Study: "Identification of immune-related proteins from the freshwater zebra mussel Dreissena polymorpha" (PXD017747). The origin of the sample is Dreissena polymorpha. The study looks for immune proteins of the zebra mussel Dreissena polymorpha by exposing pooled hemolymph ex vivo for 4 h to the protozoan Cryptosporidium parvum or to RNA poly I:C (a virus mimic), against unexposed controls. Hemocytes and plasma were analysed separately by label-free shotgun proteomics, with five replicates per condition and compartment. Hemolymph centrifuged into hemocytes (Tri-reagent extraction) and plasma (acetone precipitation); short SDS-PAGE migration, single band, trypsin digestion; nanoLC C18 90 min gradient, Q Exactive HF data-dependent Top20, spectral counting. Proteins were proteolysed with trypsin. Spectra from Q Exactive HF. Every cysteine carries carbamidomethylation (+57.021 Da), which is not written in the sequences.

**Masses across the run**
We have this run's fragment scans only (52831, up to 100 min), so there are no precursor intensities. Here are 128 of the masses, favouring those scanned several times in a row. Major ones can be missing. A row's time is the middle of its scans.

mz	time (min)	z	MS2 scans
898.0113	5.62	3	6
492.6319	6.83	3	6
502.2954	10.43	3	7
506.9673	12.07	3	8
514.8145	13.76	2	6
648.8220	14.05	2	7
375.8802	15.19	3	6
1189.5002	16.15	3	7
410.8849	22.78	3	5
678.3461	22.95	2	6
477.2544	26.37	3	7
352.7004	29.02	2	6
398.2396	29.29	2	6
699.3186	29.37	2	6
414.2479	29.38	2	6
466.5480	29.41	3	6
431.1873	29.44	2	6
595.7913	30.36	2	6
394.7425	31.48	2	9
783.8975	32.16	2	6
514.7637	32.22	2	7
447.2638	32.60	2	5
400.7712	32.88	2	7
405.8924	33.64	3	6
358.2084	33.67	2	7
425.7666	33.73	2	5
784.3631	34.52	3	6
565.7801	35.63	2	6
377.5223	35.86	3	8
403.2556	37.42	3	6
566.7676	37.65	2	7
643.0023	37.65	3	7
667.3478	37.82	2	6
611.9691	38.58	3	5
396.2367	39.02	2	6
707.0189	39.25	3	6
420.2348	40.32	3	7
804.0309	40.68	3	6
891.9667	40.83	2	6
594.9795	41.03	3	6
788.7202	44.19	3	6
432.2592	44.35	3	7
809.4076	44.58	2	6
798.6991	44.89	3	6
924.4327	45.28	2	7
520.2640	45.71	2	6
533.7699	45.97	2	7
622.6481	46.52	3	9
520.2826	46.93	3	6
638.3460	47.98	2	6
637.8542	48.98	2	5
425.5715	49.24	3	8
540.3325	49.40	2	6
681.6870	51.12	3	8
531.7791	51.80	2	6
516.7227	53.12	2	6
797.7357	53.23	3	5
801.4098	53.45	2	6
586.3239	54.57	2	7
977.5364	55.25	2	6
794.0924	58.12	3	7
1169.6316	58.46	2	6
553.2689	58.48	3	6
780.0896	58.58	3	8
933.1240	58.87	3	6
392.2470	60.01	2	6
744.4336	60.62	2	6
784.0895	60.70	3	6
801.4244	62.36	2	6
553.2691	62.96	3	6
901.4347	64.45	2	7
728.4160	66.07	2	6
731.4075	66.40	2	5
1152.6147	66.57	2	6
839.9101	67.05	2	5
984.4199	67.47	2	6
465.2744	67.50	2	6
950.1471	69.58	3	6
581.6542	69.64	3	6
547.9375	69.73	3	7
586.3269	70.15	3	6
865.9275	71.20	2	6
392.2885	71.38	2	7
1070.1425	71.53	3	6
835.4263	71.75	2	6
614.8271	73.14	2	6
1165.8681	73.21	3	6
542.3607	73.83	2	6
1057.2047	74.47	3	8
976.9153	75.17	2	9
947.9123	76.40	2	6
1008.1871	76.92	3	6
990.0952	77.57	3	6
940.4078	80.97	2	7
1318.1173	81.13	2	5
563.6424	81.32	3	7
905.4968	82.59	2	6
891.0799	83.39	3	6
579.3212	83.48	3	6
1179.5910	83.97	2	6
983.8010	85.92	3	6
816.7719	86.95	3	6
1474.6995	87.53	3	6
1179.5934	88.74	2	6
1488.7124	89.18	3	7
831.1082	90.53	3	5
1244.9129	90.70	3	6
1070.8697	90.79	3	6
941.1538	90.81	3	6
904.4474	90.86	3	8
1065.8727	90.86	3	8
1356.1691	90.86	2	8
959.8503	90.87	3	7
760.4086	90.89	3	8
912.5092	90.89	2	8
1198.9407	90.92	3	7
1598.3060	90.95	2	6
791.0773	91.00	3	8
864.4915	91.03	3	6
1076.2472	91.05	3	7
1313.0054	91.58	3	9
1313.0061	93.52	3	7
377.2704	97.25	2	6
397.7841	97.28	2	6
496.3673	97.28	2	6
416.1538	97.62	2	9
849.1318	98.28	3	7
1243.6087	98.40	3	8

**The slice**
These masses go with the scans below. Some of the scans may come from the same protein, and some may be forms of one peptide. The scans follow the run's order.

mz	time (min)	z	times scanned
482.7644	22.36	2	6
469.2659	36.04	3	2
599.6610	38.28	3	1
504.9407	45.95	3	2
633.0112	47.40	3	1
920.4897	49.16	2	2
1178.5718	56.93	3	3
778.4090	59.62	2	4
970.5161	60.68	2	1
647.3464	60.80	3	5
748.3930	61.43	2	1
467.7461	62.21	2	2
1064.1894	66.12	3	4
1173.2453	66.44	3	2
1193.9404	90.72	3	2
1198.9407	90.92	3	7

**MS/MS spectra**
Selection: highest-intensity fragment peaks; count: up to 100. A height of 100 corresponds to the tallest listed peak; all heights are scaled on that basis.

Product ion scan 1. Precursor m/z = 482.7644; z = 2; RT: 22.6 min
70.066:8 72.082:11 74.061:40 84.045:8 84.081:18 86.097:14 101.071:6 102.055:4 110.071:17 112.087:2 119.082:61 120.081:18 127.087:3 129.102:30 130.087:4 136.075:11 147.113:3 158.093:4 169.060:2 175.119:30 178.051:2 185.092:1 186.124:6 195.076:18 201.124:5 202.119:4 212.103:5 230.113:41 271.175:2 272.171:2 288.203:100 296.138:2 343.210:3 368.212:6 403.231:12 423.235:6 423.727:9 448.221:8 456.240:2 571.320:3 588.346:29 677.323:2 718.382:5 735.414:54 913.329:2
Peak annotations: 175.119 y_1 +R, 288.203 y_2 +L, 403.231 y_3 +D, 588.346 y_5 +GK, 735.414 y_6 +F, 368.212 y_6++, 230.113 b_2 +TQ, 677.323 b_6, 158.093 y_1-NH3, 271.175 y_2-NH3, 571.320 y_5-NH3, 718.382 y_6-NH3, 423.235 y_7-H2O++, 423.727 y_7-NH3++, 212.103 b_2-H2O, 74.061 a_1, 202.119 a_2, 186.124 int(GK), 448.221 int(FGKD), 84.045 imm Q-NH3, 84.081 imm K-NH3, 86.097 imm L/I, 101.071 imm Q, 112.087 imm R-NH3, 120.081 imm F
Candidate: TQFGKDLR
Posterior probability: 0.99
Lower-ranked matches: -

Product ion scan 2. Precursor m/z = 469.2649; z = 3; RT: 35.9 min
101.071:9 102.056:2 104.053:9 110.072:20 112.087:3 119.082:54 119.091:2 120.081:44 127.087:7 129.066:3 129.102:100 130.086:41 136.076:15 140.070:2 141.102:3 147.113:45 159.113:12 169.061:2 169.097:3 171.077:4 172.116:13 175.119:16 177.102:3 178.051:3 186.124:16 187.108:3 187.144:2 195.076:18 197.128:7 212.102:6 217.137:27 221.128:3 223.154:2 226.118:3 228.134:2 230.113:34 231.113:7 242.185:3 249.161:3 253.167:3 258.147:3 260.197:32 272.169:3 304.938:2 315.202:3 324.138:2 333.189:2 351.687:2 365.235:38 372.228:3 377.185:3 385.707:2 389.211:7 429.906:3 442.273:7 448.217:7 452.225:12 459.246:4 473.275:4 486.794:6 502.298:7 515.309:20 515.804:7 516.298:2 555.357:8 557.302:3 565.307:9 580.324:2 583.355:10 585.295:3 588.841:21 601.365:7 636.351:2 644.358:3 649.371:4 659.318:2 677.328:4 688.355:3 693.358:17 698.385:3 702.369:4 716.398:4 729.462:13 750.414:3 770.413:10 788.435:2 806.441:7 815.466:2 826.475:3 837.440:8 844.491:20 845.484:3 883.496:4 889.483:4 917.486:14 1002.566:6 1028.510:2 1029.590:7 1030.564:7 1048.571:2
Relative to scan 1, the neutral mass is about 441.26 Da heavier. Shared peaks include that scan's b_2 and b_6. Moved by the same mass, divided by the ion's charge: scan 1's y_2 to 729.462 (y_6 here), y_3 to 844.491 (y_7 here), y_6++ to 588.841 (y_10++ here).
Peak annotations: 147.113 y_1 +K, 260.197 y_2 +L, 729.462 y_6, 365.235 y_6++, 844.491 y_7 +D, 486.794 y_8++ +K, 515.309 y_9++ +G, 588.841 y_10++ +F, 230.113 b_2 +TQ, 377.185 b_3 +F, 677.328 b_6 +GKD, 129.102 y_1-H2O, 130.086 y_1-NH3, 242.185 y_2-H2O, 442.273 y_4-H2O, 826.475 y_7-H2O, 580.324 y_10-NH3++, 644.358 y_11-NH3++, 212.102 b_2-H2O, 659.318 b_6-H2O, 448.217 int(FGKD), 101.071 imm Q, 102.056 imm E, 112.087 imm R-NH3, 120.081 imm F
Candidate: TQFGKDLRAELK
Posterior probability: 0.99
Lower-ranked matches: -

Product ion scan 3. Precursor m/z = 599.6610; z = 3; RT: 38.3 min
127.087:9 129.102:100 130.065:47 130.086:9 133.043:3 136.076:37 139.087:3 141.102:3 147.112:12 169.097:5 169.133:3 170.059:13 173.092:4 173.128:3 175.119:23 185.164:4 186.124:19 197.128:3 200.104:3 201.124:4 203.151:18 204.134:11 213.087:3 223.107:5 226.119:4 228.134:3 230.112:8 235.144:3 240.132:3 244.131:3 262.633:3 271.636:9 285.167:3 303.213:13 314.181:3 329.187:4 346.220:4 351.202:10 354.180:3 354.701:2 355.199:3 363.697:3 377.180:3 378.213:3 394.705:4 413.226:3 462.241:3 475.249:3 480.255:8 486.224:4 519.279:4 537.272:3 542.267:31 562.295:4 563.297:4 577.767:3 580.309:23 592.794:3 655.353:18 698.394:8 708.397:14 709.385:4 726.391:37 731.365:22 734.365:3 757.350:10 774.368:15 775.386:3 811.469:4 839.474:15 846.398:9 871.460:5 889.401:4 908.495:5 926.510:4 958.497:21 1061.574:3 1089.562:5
Peak annotations: 147.112 y_1 +K, 204.134 y_2 +G, 351.202 y_3 +F, 240.132 y_4++ +Q, 580.309 y_5 +T, 708.397 y_6 +K, 354.701 y_6++, 871.460 y_7 +Y, 958.497 y_8 +S, 285.167 b_2 +QR, 413.226 b_3 +Q, 542.267 b_4 +E, 271.636 b_4++, 655.353 b_5 +I, 726.391 b_6 +A, 363.697 b_6++, 839.474 b_7 +L, 926.510 b_8 +S, 1089.562 b_9 +Y, 129.102 y_1-H2O, 130.086 y_1-NH3, 186.124 y_2-H2O, 462.241 y_4-NH3, 562.295 y_5-H2O, 563.297 y_10-NH3++, 262.633 b_4-H2O++, 908.495 b_8-H2O, 698.394 a_6, 1061.574 a_9, 377.180 int(TQF), 136.076 imm Y
Candidate: QRQEIALSYKTQFGK
Posterior probability: 0.98
Lower-ranked matches: -

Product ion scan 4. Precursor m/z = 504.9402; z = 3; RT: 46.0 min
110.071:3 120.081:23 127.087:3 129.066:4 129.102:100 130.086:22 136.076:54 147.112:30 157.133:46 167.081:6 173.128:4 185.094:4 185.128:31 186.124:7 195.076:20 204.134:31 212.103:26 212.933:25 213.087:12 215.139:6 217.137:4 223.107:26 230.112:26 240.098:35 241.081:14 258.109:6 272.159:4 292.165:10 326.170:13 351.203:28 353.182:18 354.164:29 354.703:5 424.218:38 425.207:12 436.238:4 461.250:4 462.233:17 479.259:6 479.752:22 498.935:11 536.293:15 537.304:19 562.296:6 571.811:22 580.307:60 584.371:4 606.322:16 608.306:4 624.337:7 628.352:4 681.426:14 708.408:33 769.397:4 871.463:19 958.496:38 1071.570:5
Against scan 3, the neutral mass is about 284.16 Da lighter. Recurring here: scan 3's y_1, y_2, y_3, y_5, y_6, y_6++, y_7 and y_8. Shifted by that mass: that scan's b_4 to 258.109 (b_2 here).
Peak annotations: 147.112 y_1 +K, 204.134 y_2 +G, 351.203 y_3 +F, 479.259 y_4 +Q, 580.307 y_5 +T, 708.408 y_6 +K, 354.703 y_6++, 871.463 y_7 +Y, 436.238 y_7++, 958.496 y_8 +S, 479.752 y_8++, 1071.570 y_9 +L, 536.293 y_9++, 571.811 y_10++ +A, 628.352 y_11++ +I, 258.109 b_2 +QE, 129.102 y_1-H2O, 130.086 y_1-NH3, 186.124 y_2-H2O, 461.250 y_4-H2O, 462.233 y_4-NH3, 562.296 y_5-H2O, 240.098 b_2-H2O, 241.081 b_2-NH3, 353.182 b_3-H2O, 354.164 b_3-NH3, 424.218 b_4-H2O, 425.207 b_4-NH3, 537.304 b_5-H2O, 624.337 b_6-H2O, 230.112 a_2, 498.935 precursor-H2O+++, 157.133 int(IA-CO), 185.128 int(IA), 272.159 int(ALS), 292.165 int(YK), 120.081 imm F, 136.076 imm Y
Candidate: QEIALSYKTQFGK
Posterior probability: 0.99
Lower-ranked matches: -

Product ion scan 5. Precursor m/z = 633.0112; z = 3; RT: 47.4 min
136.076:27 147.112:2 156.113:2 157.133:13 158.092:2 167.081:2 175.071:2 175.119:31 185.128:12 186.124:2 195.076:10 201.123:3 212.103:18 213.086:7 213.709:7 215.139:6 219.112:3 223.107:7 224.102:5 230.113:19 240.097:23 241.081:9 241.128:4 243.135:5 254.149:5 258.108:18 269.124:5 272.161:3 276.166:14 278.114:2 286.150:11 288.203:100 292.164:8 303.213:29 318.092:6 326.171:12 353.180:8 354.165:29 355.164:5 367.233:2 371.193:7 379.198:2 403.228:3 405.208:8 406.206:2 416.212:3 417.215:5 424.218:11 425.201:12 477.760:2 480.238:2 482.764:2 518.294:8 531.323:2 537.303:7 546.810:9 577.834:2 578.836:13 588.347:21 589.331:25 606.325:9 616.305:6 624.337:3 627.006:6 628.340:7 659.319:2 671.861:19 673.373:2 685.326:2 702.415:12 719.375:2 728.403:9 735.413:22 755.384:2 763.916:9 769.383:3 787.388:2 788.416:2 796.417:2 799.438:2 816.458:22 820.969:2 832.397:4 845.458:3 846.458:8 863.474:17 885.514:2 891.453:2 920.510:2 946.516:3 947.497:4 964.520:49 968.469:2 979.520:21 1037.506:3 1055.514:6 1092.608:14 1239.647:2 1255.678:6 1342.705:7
Relative to scan 4, this peptide measures about 384.21 Da heavier. The peaks in common include scan 4's b_2. Shifted by that mass: scan 4's y_1 to 531.323 (y_4 here), y_2 to 588.347 (y_5 here), y_3 to 735.413 (y_6 here), y_4 to 863.474 (y_7 here), y_5 to 964.520 (y_8 here).
Peak annotations: 175.119 y_1 +R, 288.203 y_2 +L, 403.228 y_3 +D, 531.323 y_4 +K, 588.347 y_5 +G, 735.413 y_6 +F, 863.474 y_7 +Q, 964.520 y_8 +T, 482.764 y_8++, 1092.608 y_9 +K, 546.810 y_9++, 1255.678 y_10 +Y, 628.340 y_10++, 1342.705 y_11 +S, 671.861 y_11++, 728.403 y_12++ +L, 763.916 y_13++ +A, 258.108 b_2 +QE, 371.193 b_3 +I, 158.092 y_1-NH3, 845.458 y_7-H2O, 946.516 y_8-H2O, 947.497 y_8-NH3, 240.097 b_2-H2O, 241.081 b_2-NH3, 353.180 b_3-H2O, 354.165 b_3-NH3, 424.218 b_4-H2O, 425.201 b_4-NH3, 537.303 b_5-H2O, 624.337 b_6-H2O, 787.388 b_7-H2O, 796.417 b_14-H2O++, 230.113 a_2, 627.006 precursor-H2O+++, 157.133 int(IA-CO), 185.128 int(IA), 186.124 int(GK), 201.123 int(LS), 215.139 int(EI-CO), 243.135 int(EI), 254.149 int(ALS-H2O), 272.161 int(ALS), 292.164 int(YK), 379.198 int(SYK), 136.076 imm Y
Candidate: QEIALSYKTQFGKDLR
Posterior probability: 0.99
Lower-ranked matches: -

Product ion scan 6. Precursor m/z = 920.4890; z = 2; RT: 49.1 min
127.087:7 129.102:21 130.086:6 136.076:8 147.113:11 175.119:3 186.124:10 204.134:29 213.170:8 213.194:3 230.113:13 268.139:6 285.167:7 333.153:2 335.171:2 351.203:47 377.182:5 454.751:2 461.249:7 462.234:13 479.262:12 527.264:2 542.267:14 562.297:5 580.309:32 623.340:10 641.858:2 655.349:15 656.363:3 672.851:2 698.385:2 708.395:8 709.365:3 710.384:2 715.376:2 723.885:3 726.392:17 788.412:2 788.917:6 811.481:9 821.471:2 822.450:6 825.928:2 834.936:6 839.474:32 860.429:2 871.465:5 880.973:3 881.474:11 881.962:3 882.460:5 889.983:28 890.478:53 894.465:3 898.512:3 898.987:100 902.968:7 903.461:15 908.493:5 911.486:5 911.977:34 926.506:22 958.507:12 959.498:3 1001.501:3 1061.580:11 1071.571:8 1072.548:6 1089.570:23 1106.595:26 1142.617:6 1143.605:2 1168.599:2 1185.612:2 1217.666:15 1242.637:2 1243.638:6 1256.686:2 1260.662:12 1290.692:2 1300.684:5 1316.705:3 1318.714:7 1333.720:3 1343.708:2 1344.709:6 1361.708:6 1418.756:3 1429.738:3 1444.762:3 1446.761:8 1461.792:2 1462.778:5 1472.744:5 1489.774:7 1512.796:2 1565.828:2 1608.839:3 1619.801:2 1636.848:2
Against scan 3, this peptide measures about 43.00 Da heavier. Recurring here: that scan's b_6, b_7, b_8, b_9, y_1, y_2, y_3 and y_5. Moved by the same mass: that scan's y_8 to 1001.501.
Peak annotations: 147.113 y_1 +K, 204.134 y_2 +G, 351.203 y_3 +F, 479.262 y_4 +Q, 580.309 y_5 +T, 1001.501 y_8 +SYK(carb), 285.167 b_2 +QR, 542.267 b_4 +QE, 655.349 b_5 +I, 726.392 b_6 +A, 839.474 b_7 +L, 926.506 b_8 +S, 1089.570 b_9 +Y, 1260.662 b_10 +K(carb), 1361.708 b_11 +T, 1489.774 b_12 +Q, 1636.848 b_13 +F, 129.102 y_1-H2O, 130.086 y_1-NH3, 186.124 y_2-H2O, 461.249 y_4-H2O, 462.234 y_4-NH3, 562.297 y_5-H2O, 1168.599 y_10-NH3, 268.139 b_2-NH3, 709.365 b_6-NH3, 821.471 b_7-H2O, 822.450 b_7-NH3, 908.493 b_8-H2O, 454.751 b_8-H2O++, 1072.548 b_9-NH3, 1243.638 b_10-NH3, 1343.708 b_11-H2O, 672.851 b_11-NH3++, 1472.744 b_12-NH3, 811.481 a_7, 898.512 a_8, 1061.580 a_9, 1333.720 a_11, 911.486 precursor-H2O++, 911.977 precursor-NH3++, 230.113 int(TQ), 335.171 int(YK(carb)), 377.182 int(TQF), 136.076 imm Y
Candidate: QRQEIALSYK(carb)TQFGK
Posterior probability: 0.90
Lower-ranked matches: -

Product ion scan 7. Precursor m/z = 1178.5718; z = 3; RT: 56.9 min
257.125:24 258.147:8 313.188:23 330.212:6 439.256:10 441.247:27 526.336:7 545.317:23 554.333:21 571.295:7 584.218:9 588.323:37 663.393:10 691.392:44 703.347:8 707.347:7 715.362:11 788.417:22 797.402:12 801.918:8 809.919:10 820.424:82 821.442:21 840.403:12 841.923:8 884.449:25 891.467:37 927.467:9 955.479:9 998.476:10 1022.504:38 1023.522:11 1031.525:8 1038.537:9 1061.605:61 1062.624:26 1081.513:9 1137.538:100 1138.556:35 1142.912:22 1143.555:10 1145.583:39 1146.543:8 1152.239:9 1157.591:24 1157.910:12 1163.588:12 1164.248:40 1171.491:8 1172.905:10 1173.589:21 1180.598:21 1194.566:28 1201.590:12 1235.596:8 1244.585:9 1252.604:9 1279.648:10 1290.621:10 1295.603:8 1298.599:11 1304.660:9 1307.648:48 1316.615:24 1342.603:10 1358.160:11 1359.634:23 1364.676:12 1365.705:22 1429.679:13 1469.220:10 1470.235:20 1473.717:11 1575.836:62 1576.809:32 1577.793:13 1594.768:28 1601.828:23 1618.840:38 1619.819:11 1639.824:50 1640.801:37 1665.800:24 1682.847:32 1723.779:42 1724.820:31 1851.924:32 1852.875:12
Peak annotations: 588.323 y_4, 703.347 y_5 +D, 840.403 y_6 +H, 998.476 y_8 +AS, 1244.585 y_10 +VM(ox), 1359.634 y_11 +D, 1682.847 y_14 +PII, 841.923 y_14++, 313.188 b_3 +LAQ, 441.247 b_4 +Q, 554.333 b_5 +L, 691.392 b_6 +H, 820.424 b_7 +E, 891.467 b_8 +A, 1022.504 b_9 +M, 1137.538 b_10 +D, 1194.566 b_11 +G, 1307.648 b_12 +L, 1364.676 b_13 +G, 1594.768 b_15 +TE, 1723.779 b_16 +E, 1851.924 b_17 +K, 1031.525 b_19++ +PI, 1145.583 b_21++ +ID, 1473.717 b_27++, 571.295 y_4-NH3, 1081.513 y_9-CH4SO, 1342.603 y_11-NH3, 1618.840 y_14-CH4SO, 1665.800 y_14-NH3, 809.919 y_14-CH4SO++, 1290.621 b_12-NH3, 526.336 a_5, 663.393 a_6, 1279.648 a_12, 1172.905 precursor-NH3+++, 257.125 int(QQ), 258.147 int(EK), 439.256 int(PIID)
Candidate: LAQQLHEAMDGLGTEEKPIIDVM(ox)ASHDNK(carb)QR
Posterior probability: 0.80
Lower-ranked matches: -

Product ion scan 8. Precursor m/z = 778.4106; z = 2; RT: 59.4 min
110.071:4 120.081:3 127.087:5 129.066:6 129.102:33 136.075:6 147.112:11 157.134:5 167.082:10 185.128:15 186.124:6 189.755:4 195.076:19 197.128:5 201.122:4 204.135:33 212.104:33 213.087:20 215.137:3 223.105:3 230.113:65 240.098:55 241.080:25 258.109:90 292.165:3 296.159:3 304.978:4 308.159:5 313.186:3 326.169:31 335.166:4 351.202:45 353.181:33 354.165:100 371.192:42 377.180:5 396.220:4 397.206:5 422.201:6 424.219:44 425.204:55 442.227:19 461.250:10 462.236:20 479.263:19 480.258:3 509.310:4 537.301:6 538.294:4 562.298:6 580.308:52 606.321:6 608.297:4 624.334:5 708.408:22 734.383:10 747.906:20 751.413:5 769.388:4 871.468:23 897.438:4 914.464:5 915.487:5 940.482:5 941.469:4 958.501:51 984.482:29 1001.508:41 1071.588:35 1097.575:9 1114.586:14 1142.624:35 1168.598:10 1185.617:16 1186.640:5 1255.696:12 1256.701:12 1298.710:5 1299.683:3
Compared with scan 4, the neutral mass is about 43.01 Da heavier. The peaks in common include scan 4's b_2, y_1, y_2, y_3, y_4 and y_5. Shifted by that mass: scan 4's y_6 to 751.413, y_7 to 914.464, y_8 to 1001.508, y_9 to 1114.586.
Peak annotations: 147.112 y_1 +K, 204.135 y_2 +G, 351.202 y_3 +F, 479.263 y_4 +Q, 580.308 y_5 +T, 751.413 y_6 +K(carb), 914.464 y_7 +Y, 1001.508 y_8 +S, 1114.586 y_9 +L, 1185.617 y_10 +A, 1298.710 y_11 +I, 258.109 b_2 +QE, 371.192 b_3 +I, 442.227 b_4 +A, 129.102 y_1-H2O, 186.124 y_2-H2O, 461.250 y_4-H2O, 462.236 y_4-NH3, 562.298 y_5-H2O, 734.383 y_6-NH3, 897.438 y_7-NH3, 984.482 y_8-NH3, 1097.575 y_9-NH3, 1168.598 y_10-NH3, 240.098 b_2-H2O, 241.080 b_2-NH3, 353.181 b_3-H2O, 354.165 b_3-NH3, 424.219 b_4-H2O, 425.204 b_4-NH3, 537.301 b_5-H2O, 538.294 b_5-NH3, 624.334 b_6-H2O, 958.501 b_8-H2O, 230.113 a_2, 157.134 int(IA-CO), 185.128 int(IA), 201.122 int(LS), 377.180 int(TQF), 422.201 int(SYK(carb)), 120.081 imm F, 136.075 imm Y
Candidate: QEIALSYK(carb)TQFGK
Posterior probability: 0.90
Lower-ranked matches: -

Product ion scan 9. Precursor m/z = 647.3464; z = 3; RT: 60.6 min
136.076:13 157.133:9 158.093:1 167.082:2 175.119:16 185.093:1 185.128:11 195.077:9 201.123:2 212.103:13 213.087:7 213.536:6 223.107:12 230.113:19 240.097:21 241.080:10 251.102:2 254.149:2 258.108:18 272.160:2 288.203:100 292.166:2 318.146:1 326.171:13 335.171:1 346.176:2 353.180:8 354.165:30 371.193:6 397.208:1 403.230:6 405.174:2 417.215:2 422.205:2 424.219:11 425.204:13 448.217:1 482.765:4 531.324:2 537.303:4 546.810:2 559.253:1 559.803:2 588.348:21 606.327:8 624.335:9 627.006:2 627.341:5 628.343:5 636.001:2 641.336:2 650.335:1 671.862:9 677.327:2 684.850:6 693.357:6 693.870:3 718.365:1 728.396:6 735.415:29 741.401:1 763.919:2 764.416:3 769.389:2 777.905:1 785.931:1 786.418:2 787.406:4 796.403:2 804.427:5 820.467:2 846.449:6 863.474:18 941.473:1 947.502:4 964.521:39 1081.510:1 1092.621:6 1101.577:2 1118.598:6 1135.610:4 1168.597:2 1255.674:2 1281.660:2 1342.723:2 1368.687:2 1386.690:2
Peak annotations: -
Candidate: none found

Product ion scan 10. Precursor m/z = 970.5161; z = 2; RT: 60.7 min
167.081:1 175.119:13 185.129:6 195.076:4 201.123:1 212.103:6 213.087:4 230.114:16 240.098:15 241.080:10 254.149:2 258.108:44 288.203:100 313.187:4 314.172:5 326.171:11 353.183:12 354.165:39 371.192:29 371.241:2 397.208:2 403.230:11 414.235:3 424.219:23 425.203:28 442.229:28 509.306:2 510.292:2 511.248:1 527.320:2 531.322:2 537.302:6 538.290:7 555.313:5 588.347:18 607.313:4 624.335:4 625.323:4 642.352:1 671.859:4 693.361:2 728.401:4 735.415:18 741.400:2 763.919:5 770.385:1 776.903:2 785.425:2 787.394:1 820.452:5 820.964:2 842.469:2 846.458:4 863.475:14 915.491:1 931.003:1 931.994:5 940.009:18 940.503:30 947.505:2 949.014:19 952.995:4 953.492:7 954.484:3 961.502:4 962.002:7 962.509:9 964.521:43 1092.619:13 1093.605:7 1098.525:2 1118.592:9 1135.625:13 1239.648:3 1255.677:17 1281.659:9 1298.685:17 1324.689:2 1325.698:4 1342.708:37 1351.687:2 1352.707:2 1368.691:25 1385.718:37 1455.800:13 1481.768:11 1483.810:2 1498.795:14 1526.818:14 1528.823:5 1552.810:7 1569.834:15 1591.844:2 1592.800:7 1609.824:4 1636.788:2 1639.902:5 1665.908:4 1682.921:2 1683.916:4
Relative to scan 5, the neutral mass is about 43.01 Da heavier. Shared peaks include that scan's y_1, y_2, y_3, y_4, y_5, y_6, y_7 and y_8. Shifted by that mass, divided by the ion's charge: scan 5's y_9 to 1135.625, y_10 to 1298.685, y_11 to 1385.718, y_11++ to 693.361, y_13++ to 785.425.
Peak annotations: 175.119 y_1 +R, 288.203 y_2 +L, 403.230 y_3 +D, 531.322 y_4 +K, 588.347 y_5 +G, 735.415 y_6 +F, 863.475 y_7 +Q, 964.521 y_8 +T, 1135.625 y_9 +K(carb), 1298.685 y_10 +Y, 1385.718 y_11 +S, 693.361 y_11++, 1498.795 y_12 +L, 1569.834 y_13 +A, 785.425 y_13++, 1682.921 y_14 +I, 258.108 b_2 +QE, 371.192 b_3 +I, 442.229 b_4 +A, 555.313 b_5 +L, 642.352 b_6 +S, 1118.592 y_9-NH3, 1281.659 y_10-NH3, 1368.691 y_11-NH3, 1481.768 y_12-NH3, 1552.810 y_13-NH3, 776.903 y_13-NH3++, 1665.908 y_14-NH3, 240.098 b_2-H2O, 241.080 b_2-NH3, 353.183 b_3-H2O, 354.165 b_3-NH3, 424.219 b_4-H2O, 425.203 b_4-NH3, 537.302 b_5-H2O, 538.290 b_5-NH3, 624.335 b_6-H2O, 625.323 b_6-NH3, 787.394 b_7-H2O, 230.114 a_2, 414.235 a_4, 527.320 a_5, 961.502 precursor-H2O++, 962.002 precursor-NH3++, 185.129 int(IA), 201.123 int(LS), 314.172 int(EIA), 962.509 precursor-NH3++ iso1, 1683.916 y_14 iso1
Candidate: QEIALSYK(carb)TQFGKDLR
Posterior probability: 0.90
Lower-ranked matches: -

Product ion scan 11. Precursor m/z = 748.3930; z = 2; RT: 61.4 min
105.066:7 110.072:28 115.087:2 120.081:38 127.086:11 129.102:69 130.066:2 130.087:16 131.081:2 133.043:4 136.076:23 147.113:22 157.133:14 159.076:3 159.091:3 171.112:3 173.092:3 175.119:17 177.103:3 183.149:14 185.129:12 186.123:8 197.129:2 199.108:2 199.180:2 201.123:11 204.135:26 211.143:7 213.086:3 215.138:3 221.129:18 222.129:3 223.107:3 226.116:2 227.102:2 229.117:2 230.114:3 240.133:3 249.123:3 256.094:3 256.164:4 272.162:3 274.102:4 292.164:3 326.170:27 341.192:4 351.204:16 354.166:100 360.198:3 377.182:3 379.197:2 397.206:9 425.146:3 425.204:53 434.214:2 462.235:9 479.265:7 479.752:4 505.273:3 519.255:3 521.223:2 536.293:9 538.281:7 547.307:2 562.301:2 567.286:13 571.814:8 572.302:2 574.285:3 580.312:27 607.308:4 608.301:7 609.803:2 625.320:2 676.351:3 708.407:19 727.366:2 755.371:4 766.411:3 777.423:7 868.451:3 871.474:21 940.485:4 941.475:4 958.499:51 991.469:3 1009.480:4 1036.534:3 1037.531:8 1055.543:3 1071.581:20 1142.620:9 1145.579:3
Compared with scan 4, the neutral mass is about 17.03 Da lighter. The peaks in common include scan 4's y_5, y_6, y_7, y_8, y_8++, y_9, y_9++ and y_10++.
Peak annotations: 147.113 y_1 +K, 204.135 y_2 +G, 351.204 y_3 +F, 479.265 y_4 +Q, 580.312 y_5 +T, 708.407 y_6 +K, 871.474 y_7 +Y, 958.499 y_8 +S, 479.752 y_8++, 1071.581 y_9 +L, 536.293 y_9++, 1142.620 y_10 +A, 571.814 y_10++, 354.166 b_3 +(pyro)-QEI, 425.204 b_4 +A, 538.281 b_5 +L, 625.320 b_6 +S, 1145.579 b_10, 129.102 y_1-H2O, 130.087 y_1-NH3, 186.123 y_2-H2O, 462.235 y_4-NH3, 562.301 y_5-H2O, 940.485 y_8-H2O, 941.475 y_8-NH3, 607.308 b_6-H2O, 608.301 b_6-NH3, 213.086 a_2, 326.170 a_3, 397.206 a_4, 157.133 int(IA-CO), 185.129 int(IA), 201.123 int(LS), 230.114 int(TQ), 272.162 int(ALS), 292.164 int(YK), 377.182 int(TQF), 379.197 int(SYK), 505.273 int(KTQF), 120.081 imm F, 136.076 imm Y
Candidate: (pyro)-QEIALSYKTQFGK
Posterior probability: 0.99
Lower-ranked matches: -

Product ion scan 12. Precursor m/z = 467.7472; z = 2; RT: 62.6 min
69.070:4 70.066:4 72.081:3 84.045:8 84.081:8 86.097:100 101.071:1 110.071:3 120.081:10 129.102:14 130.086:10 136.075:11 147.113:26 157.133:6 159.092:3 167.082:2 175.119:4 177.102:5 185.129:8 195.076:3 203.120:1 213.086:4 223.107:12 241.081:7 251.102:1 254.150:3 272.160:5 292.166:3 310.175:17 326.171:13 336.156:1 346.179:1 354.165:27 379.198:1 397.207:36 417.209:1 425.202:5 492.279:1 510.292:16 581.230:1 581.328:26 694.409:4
Relative to scan 11, this peptide measures about 561.29 Da lighter. Shared peaks include that scan's b_3, b_4 and y_1. Moved by the same mass: that scan's y_7 to 310.175 (y_2 here), y_8 to 397.207 (y_3 here), y_9 to 510.292 (y_4 here), y_10 to 581.328 (y_5 here).
Peak annotations: 147.113 y_1 +K, 310.175 y_2 +Y, 397.207 y_3 +S, 510.292 y_4 +L, 581.328 y_5 +A, 694.409 y_6 +I, 241.081 b_2 +(pyro)-QE, 354.165 b_3 +I, 425.202 b_4 +A, 129.102 y_1-H2O, 130.086 y_1-NH3, 292.166 y_2-H2O, 379.198 y_3-H2O, 492.279 y_4-H2O, 336.156 b_3-H2O, 84.045 a_1, 213.086 a_2, 326.171 a_3, 157.133 int(IA-CO), 185.129 int(IA), 223.107 int(SY-CO), 251.102 int(SY), 254.150 int(ALS-H2O), 272.160 int(ALS), 84.081 imm K-NH3, 86.097 imm L/I, 101.071 imm Q, 136.075 imm Y
Candidate: (pyro)-QEIALSYK
Posterior probability: 0.99
Lower-ranked matches: -

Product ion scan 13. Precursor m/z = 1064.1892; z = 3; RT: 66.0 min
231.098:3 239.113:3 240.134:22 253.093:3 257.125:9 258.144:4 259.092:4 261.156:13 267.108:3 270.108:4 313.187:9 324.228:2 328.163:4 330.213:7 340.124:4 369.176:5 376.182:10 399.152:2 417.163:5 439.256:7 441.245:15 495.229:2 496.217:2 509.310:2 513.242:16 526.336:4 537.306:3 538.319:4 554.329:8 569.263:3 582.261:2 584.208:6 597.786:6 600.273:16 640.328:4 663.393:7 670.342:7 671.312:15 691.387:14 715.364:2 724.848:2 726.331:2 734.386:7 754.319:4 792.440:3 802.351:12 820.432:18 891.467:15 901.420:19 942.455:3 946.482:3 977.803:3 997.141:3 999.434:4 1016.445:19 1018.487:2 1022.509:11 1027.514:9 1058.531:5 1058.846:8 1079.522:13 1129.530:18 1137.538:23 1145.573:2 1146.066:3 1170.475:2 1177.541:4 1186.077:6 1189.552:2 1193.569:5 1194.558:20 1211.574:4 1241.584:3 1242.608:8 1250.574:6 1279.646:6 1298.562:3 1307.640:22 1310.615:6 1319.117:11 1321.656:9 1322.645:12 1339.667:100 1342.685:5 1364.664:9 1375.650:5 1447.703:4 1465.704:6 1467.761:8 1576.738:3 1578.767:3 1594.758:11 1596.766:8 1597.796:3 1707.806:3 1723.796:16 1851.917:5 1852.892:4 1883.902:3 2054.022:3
Peak annotations: 261.156 y_2 +NK, 376.182 y_3 +D, 513.242 y_4 +H, 257.125 y_4++, 600.273 y_5 +S, 671.312 y_6 +A, 802.351 y_7 +M, 901.420 y_8 +V, 1016.445 y_9 +D, 1129.530 y_10 +I, 1242.608 y_11 +I, 1339.667 y_12 +P, 670.342 y_12++, 1467.761 y_13 +K, 734.386 y_13++, 1883.902 y_17, 942.455 y_17++, 2054.022 y_19 +GL, 1027.514 y_19++, 1186.077 y_22++ +AMD, 1319.117 y_24++ +HE, 1375.650 y_25++ +L, 313.187 b_3 +LAQ, 441.245 b_4 +Q, 554.329 b_5 +L, 691.387 b_6 +H, 820.432 b_7 +E, 891.467 b_8 +A, 1022.509 b_9 +M, 1137.538 b_10 +D, 1194.558 b_11 +G, 597.786 b_11++, 1307.640 b_12 +L, 1364.664 b_13 +G, 1465.704 b_14 +T, 1594.758 b_15 +E, 1723.796 b_16 +E, 1145.573 b_21++, 495.229 y_4-H2O, 496.217 y_4-NH3, 582.261 y_5-H2O, 1321.656 y_12-H2O, 1322.645 y_12-NH3, 1241.584 y_23-H2O++, 1310.615 y_24-NH3++, 537.306 b_5-NH3, 1177.541 b_11-NH3, 1447.703 b_14-H2O, 724.848 b_14-NH3++, 1576.738 b_15-H2O, 526.336 a_5, 663.393 a_6, 792.440 a_7, 1279.646 a_12, 231.098 int(TE), 239.113 int(HE-CO), 240.134 int(EK-H2O), 253.093 int(HD), 258.144 int(EK), 259.092 int(EE), 267.108 int(HE), 324.228 int(PII), 328.163 int(AQQ), 340.124 int(SHD), 417.163 int(GTEE), 439.256 int(PIID), 1146.066 b_21++ iso1
Candidate: LAQQLHEAMDGLGTEEKPIIDVMASHDNK
Posterior probability: 0.99
Lower-ranked matches: -

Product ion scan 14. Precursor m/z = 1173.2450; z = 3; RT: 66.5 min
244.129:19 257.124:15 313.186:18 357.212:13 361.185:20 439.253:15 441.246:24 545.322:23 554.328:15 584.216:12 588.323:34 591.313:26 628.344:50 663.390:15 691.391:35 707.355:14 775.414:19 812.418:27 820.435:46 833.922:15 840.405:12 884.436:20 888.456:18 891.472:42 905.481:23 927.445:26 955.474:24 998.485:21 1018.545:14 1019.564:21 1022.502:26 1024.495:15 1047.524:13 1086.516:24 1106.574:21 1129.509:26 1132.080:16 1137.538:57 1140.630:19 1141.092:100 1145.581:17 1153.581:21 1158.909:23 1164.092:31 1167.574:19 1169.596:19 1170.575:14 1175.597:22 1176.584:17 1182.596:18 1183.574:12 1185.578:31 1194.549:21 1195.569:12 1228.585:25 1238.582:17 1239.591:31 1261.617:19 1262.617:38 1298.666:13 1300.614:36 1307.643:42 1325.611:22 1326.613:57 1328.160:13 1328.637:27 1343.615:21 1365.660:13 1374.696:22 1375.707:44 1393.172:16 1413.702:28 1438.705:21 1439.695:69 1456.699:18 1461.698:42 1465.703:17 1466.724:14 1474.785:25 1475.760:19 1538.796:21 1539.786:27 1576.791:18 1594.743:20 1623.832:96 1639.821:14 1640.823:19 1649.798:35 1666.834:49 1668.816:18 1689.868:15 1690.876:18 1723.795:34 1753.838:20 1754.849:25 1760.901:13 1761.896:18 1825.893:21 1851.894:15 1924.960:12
Relative to scan 13, the neutral mass is about 327.17 Da heavier. Recurring here: scan 13's b_9, b_10, b_11, b_12, b_14, b_15, b_16 and b_21++. Shifted by that mass: that scan's y_2 to 588.323 (y_4 here), y_4 to 840.405 (y_6 here), y_5 to 927.445 (y_7 here), y_6 to 998.485 (y_8 here), y_7 to 1129.509 (y_9 here).
Peak annotations: 588.323 y_4, 840.405 y_6 +HD, 927.445 y_7 +S, 998.485 y_8 +A, 1129.509 y_9 +M, 1228.585 y_10 +V, 1343.615 y_11 +D, 1456.699 y_12 +I, 1666.834 y_14 +PI, 833.922 y_14++, 313.186 b_3 +LAQ, 441.246 b_4 +Q, 554.328 b_5 +L, 691.391 b_6 +H, 820.435 b_7 +E, 891.472 b_8 +A, 1022.502 b_9 +M, 1137.538 b_10 +D, 1194.549 b_11 +G, 1307.643 b_12 +L, 1465.703 b_14 +GT, 1594.743 b_15 +E, 1723.795 b_16 +E, 1851.894 b_17 +K, 1145.581 b_21++, 1325.611 y_11-H2O, 1438.705 y_12-H2O, 1649.798 y_14-NH3, 1153.581 y_20-H2O++, 1182.596 y_21-NH3++, 1239.591 y_22-H2O++, 663.390 a_6, 1167.574 precursor-NH3+++, 439.253 int(PIID)
Candidate: LAQQLHEAMDGLGTEEKPIIDVMASHDNK(carb)QR
Posterior probability: 0.85
Lower-ranked matches: -

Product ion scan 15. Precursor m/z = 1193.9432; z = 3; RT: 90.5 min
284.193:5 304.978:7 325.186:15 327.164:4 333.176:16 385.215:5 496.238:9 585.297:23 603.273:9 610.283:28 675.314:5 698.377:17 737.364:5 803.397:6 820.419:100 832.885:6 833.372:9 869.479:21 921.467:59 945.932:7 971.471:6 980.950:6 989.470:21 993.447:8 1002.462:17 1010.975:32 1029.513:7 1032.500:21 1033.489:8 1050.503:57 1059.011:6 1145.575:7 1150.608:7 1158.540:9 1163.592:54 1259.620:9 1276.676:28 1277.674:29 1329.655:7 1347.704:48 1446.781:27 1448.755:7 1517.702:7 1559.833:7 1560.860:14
Peak annotations: 333.176 y_3 +DAK, 496.238 y_4 +Y, 610.283 y_5 +N, 820.419 y_7 +PI, 921.467 y_8 +T, 1050.503 y_9 +E, 1163.592 y_10 +L, 1276.676 y_11 +L, 1347.704 y_12 +A, 1446.781 y_13 +V, 385.215 b_3 +DLR, 585.297 b_5 +AE, 698.377 b_6 +L, 869.479 b_7 +K(carb), 1029.513 b_8 +C, 1158.540 b_9 +E, 1259.620 b_10 +T, 1517.702 b_13 +SGN, 832.885 b_14++ +F, 1010.975 b_17++ +ENL, 803.397 y_7-NH3, 1032.500 y_9-H2O, 1033.489 y_9-NH3, 1145.575 y_10-H2O, 1002.462 b_17-NH3++, 1059.011 b_18-NH3++, 325.186 int(PIN), 603.273 int(PINYD), 1277.674 y_11 iso1
Candidate: DLRAELK(carb)CETSGNFENLLVALLETPINYDAK
Posterior probability: 0.90
Lower-ranked matches: -

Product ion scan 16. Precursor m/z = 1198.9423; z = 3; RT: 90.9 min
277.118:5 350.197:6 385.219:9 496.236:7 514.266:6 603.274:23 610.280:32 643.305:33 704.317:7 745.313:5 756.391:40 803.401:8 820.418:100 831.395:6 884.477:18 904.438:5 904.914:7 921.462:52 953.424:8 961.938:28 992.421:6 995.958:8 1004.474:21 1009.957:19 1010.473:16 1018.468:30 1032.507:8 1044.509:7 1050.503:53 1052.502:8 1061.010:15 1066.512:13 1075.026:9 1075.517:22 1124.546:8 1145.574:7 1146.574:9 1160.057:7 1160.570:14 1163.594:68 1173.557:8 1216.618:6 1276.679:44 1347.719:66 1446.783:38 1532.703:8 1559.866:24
Peak annotations: -
Candidate: unidentified

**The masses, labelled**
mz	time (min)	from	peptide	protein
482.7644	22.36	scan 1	TQFGKDLR	Annexin (A0A9D4R6A9)
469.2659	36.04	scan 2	TQFGKDLRAELK	Annexin (A0A9D4R6A9)
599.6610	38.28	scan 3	QRQEIALSYKTQFGK	Annexin (A0A9D4R6A9)
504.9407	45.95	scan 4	QEIALSYKTQFGK	Annexin (A0A9D4R6A9)
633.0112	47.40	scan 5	QEIALSYKTQFGKDLR	Annexin (A0A9D4R6A9)
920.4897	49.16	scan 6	QRQEIALSYK(carb)TQFGK	Annexin (A0A9D4R6A9)
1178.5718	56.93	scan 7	LAQQLHEAMDGLGTEEKPIIDVM(ox)ASHDNK(carb)QR (uncertain)	Annexin (A0A9D4R6A9), if the peptide is right
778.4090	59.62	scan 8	QEIALSYK(carb)TQFGK	Annexin (A0A9D4R6A9)
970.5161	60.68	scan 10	QEIALSYK(carb)TQFGKDLR	Annexin (A0A9D4R6A9)
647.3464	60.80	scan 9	unknown	-
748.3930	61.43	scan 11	(pyro)-QEIALSYKTQFGK	Annexin (A0A9D4R6A9)
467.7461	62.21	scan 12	(pyro)-QEIALSYK	Annexin (A0A9D4R6A9)
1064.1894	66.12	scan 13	LAQQLHEAMDGLGTEEKPIIDVMASHDNK	Annexin (A0A9D4R6A9)
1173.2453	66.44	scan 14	LAQQLHEAMDGLGTEEKPIIDVMASHDNK(carb)QR	Annexin (A0A9D4R6A9)
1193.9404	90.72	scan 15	DLRAELK(carb)CETSGNFENLLVALLETPINYDAK	Annexin (A0A9D4R6A9)
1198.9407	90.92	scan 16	unknown	-

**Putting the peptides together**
- Scans 1, 2, 3, 4, 5, 6, 8, 10, 11, 12, 13, 14 and 15: 9 peptides of Annexin (DPMN_098065, A0A9D4R6A9). These scans cover residues 29-103 of its 328 residues. Scan 7 may belong here too.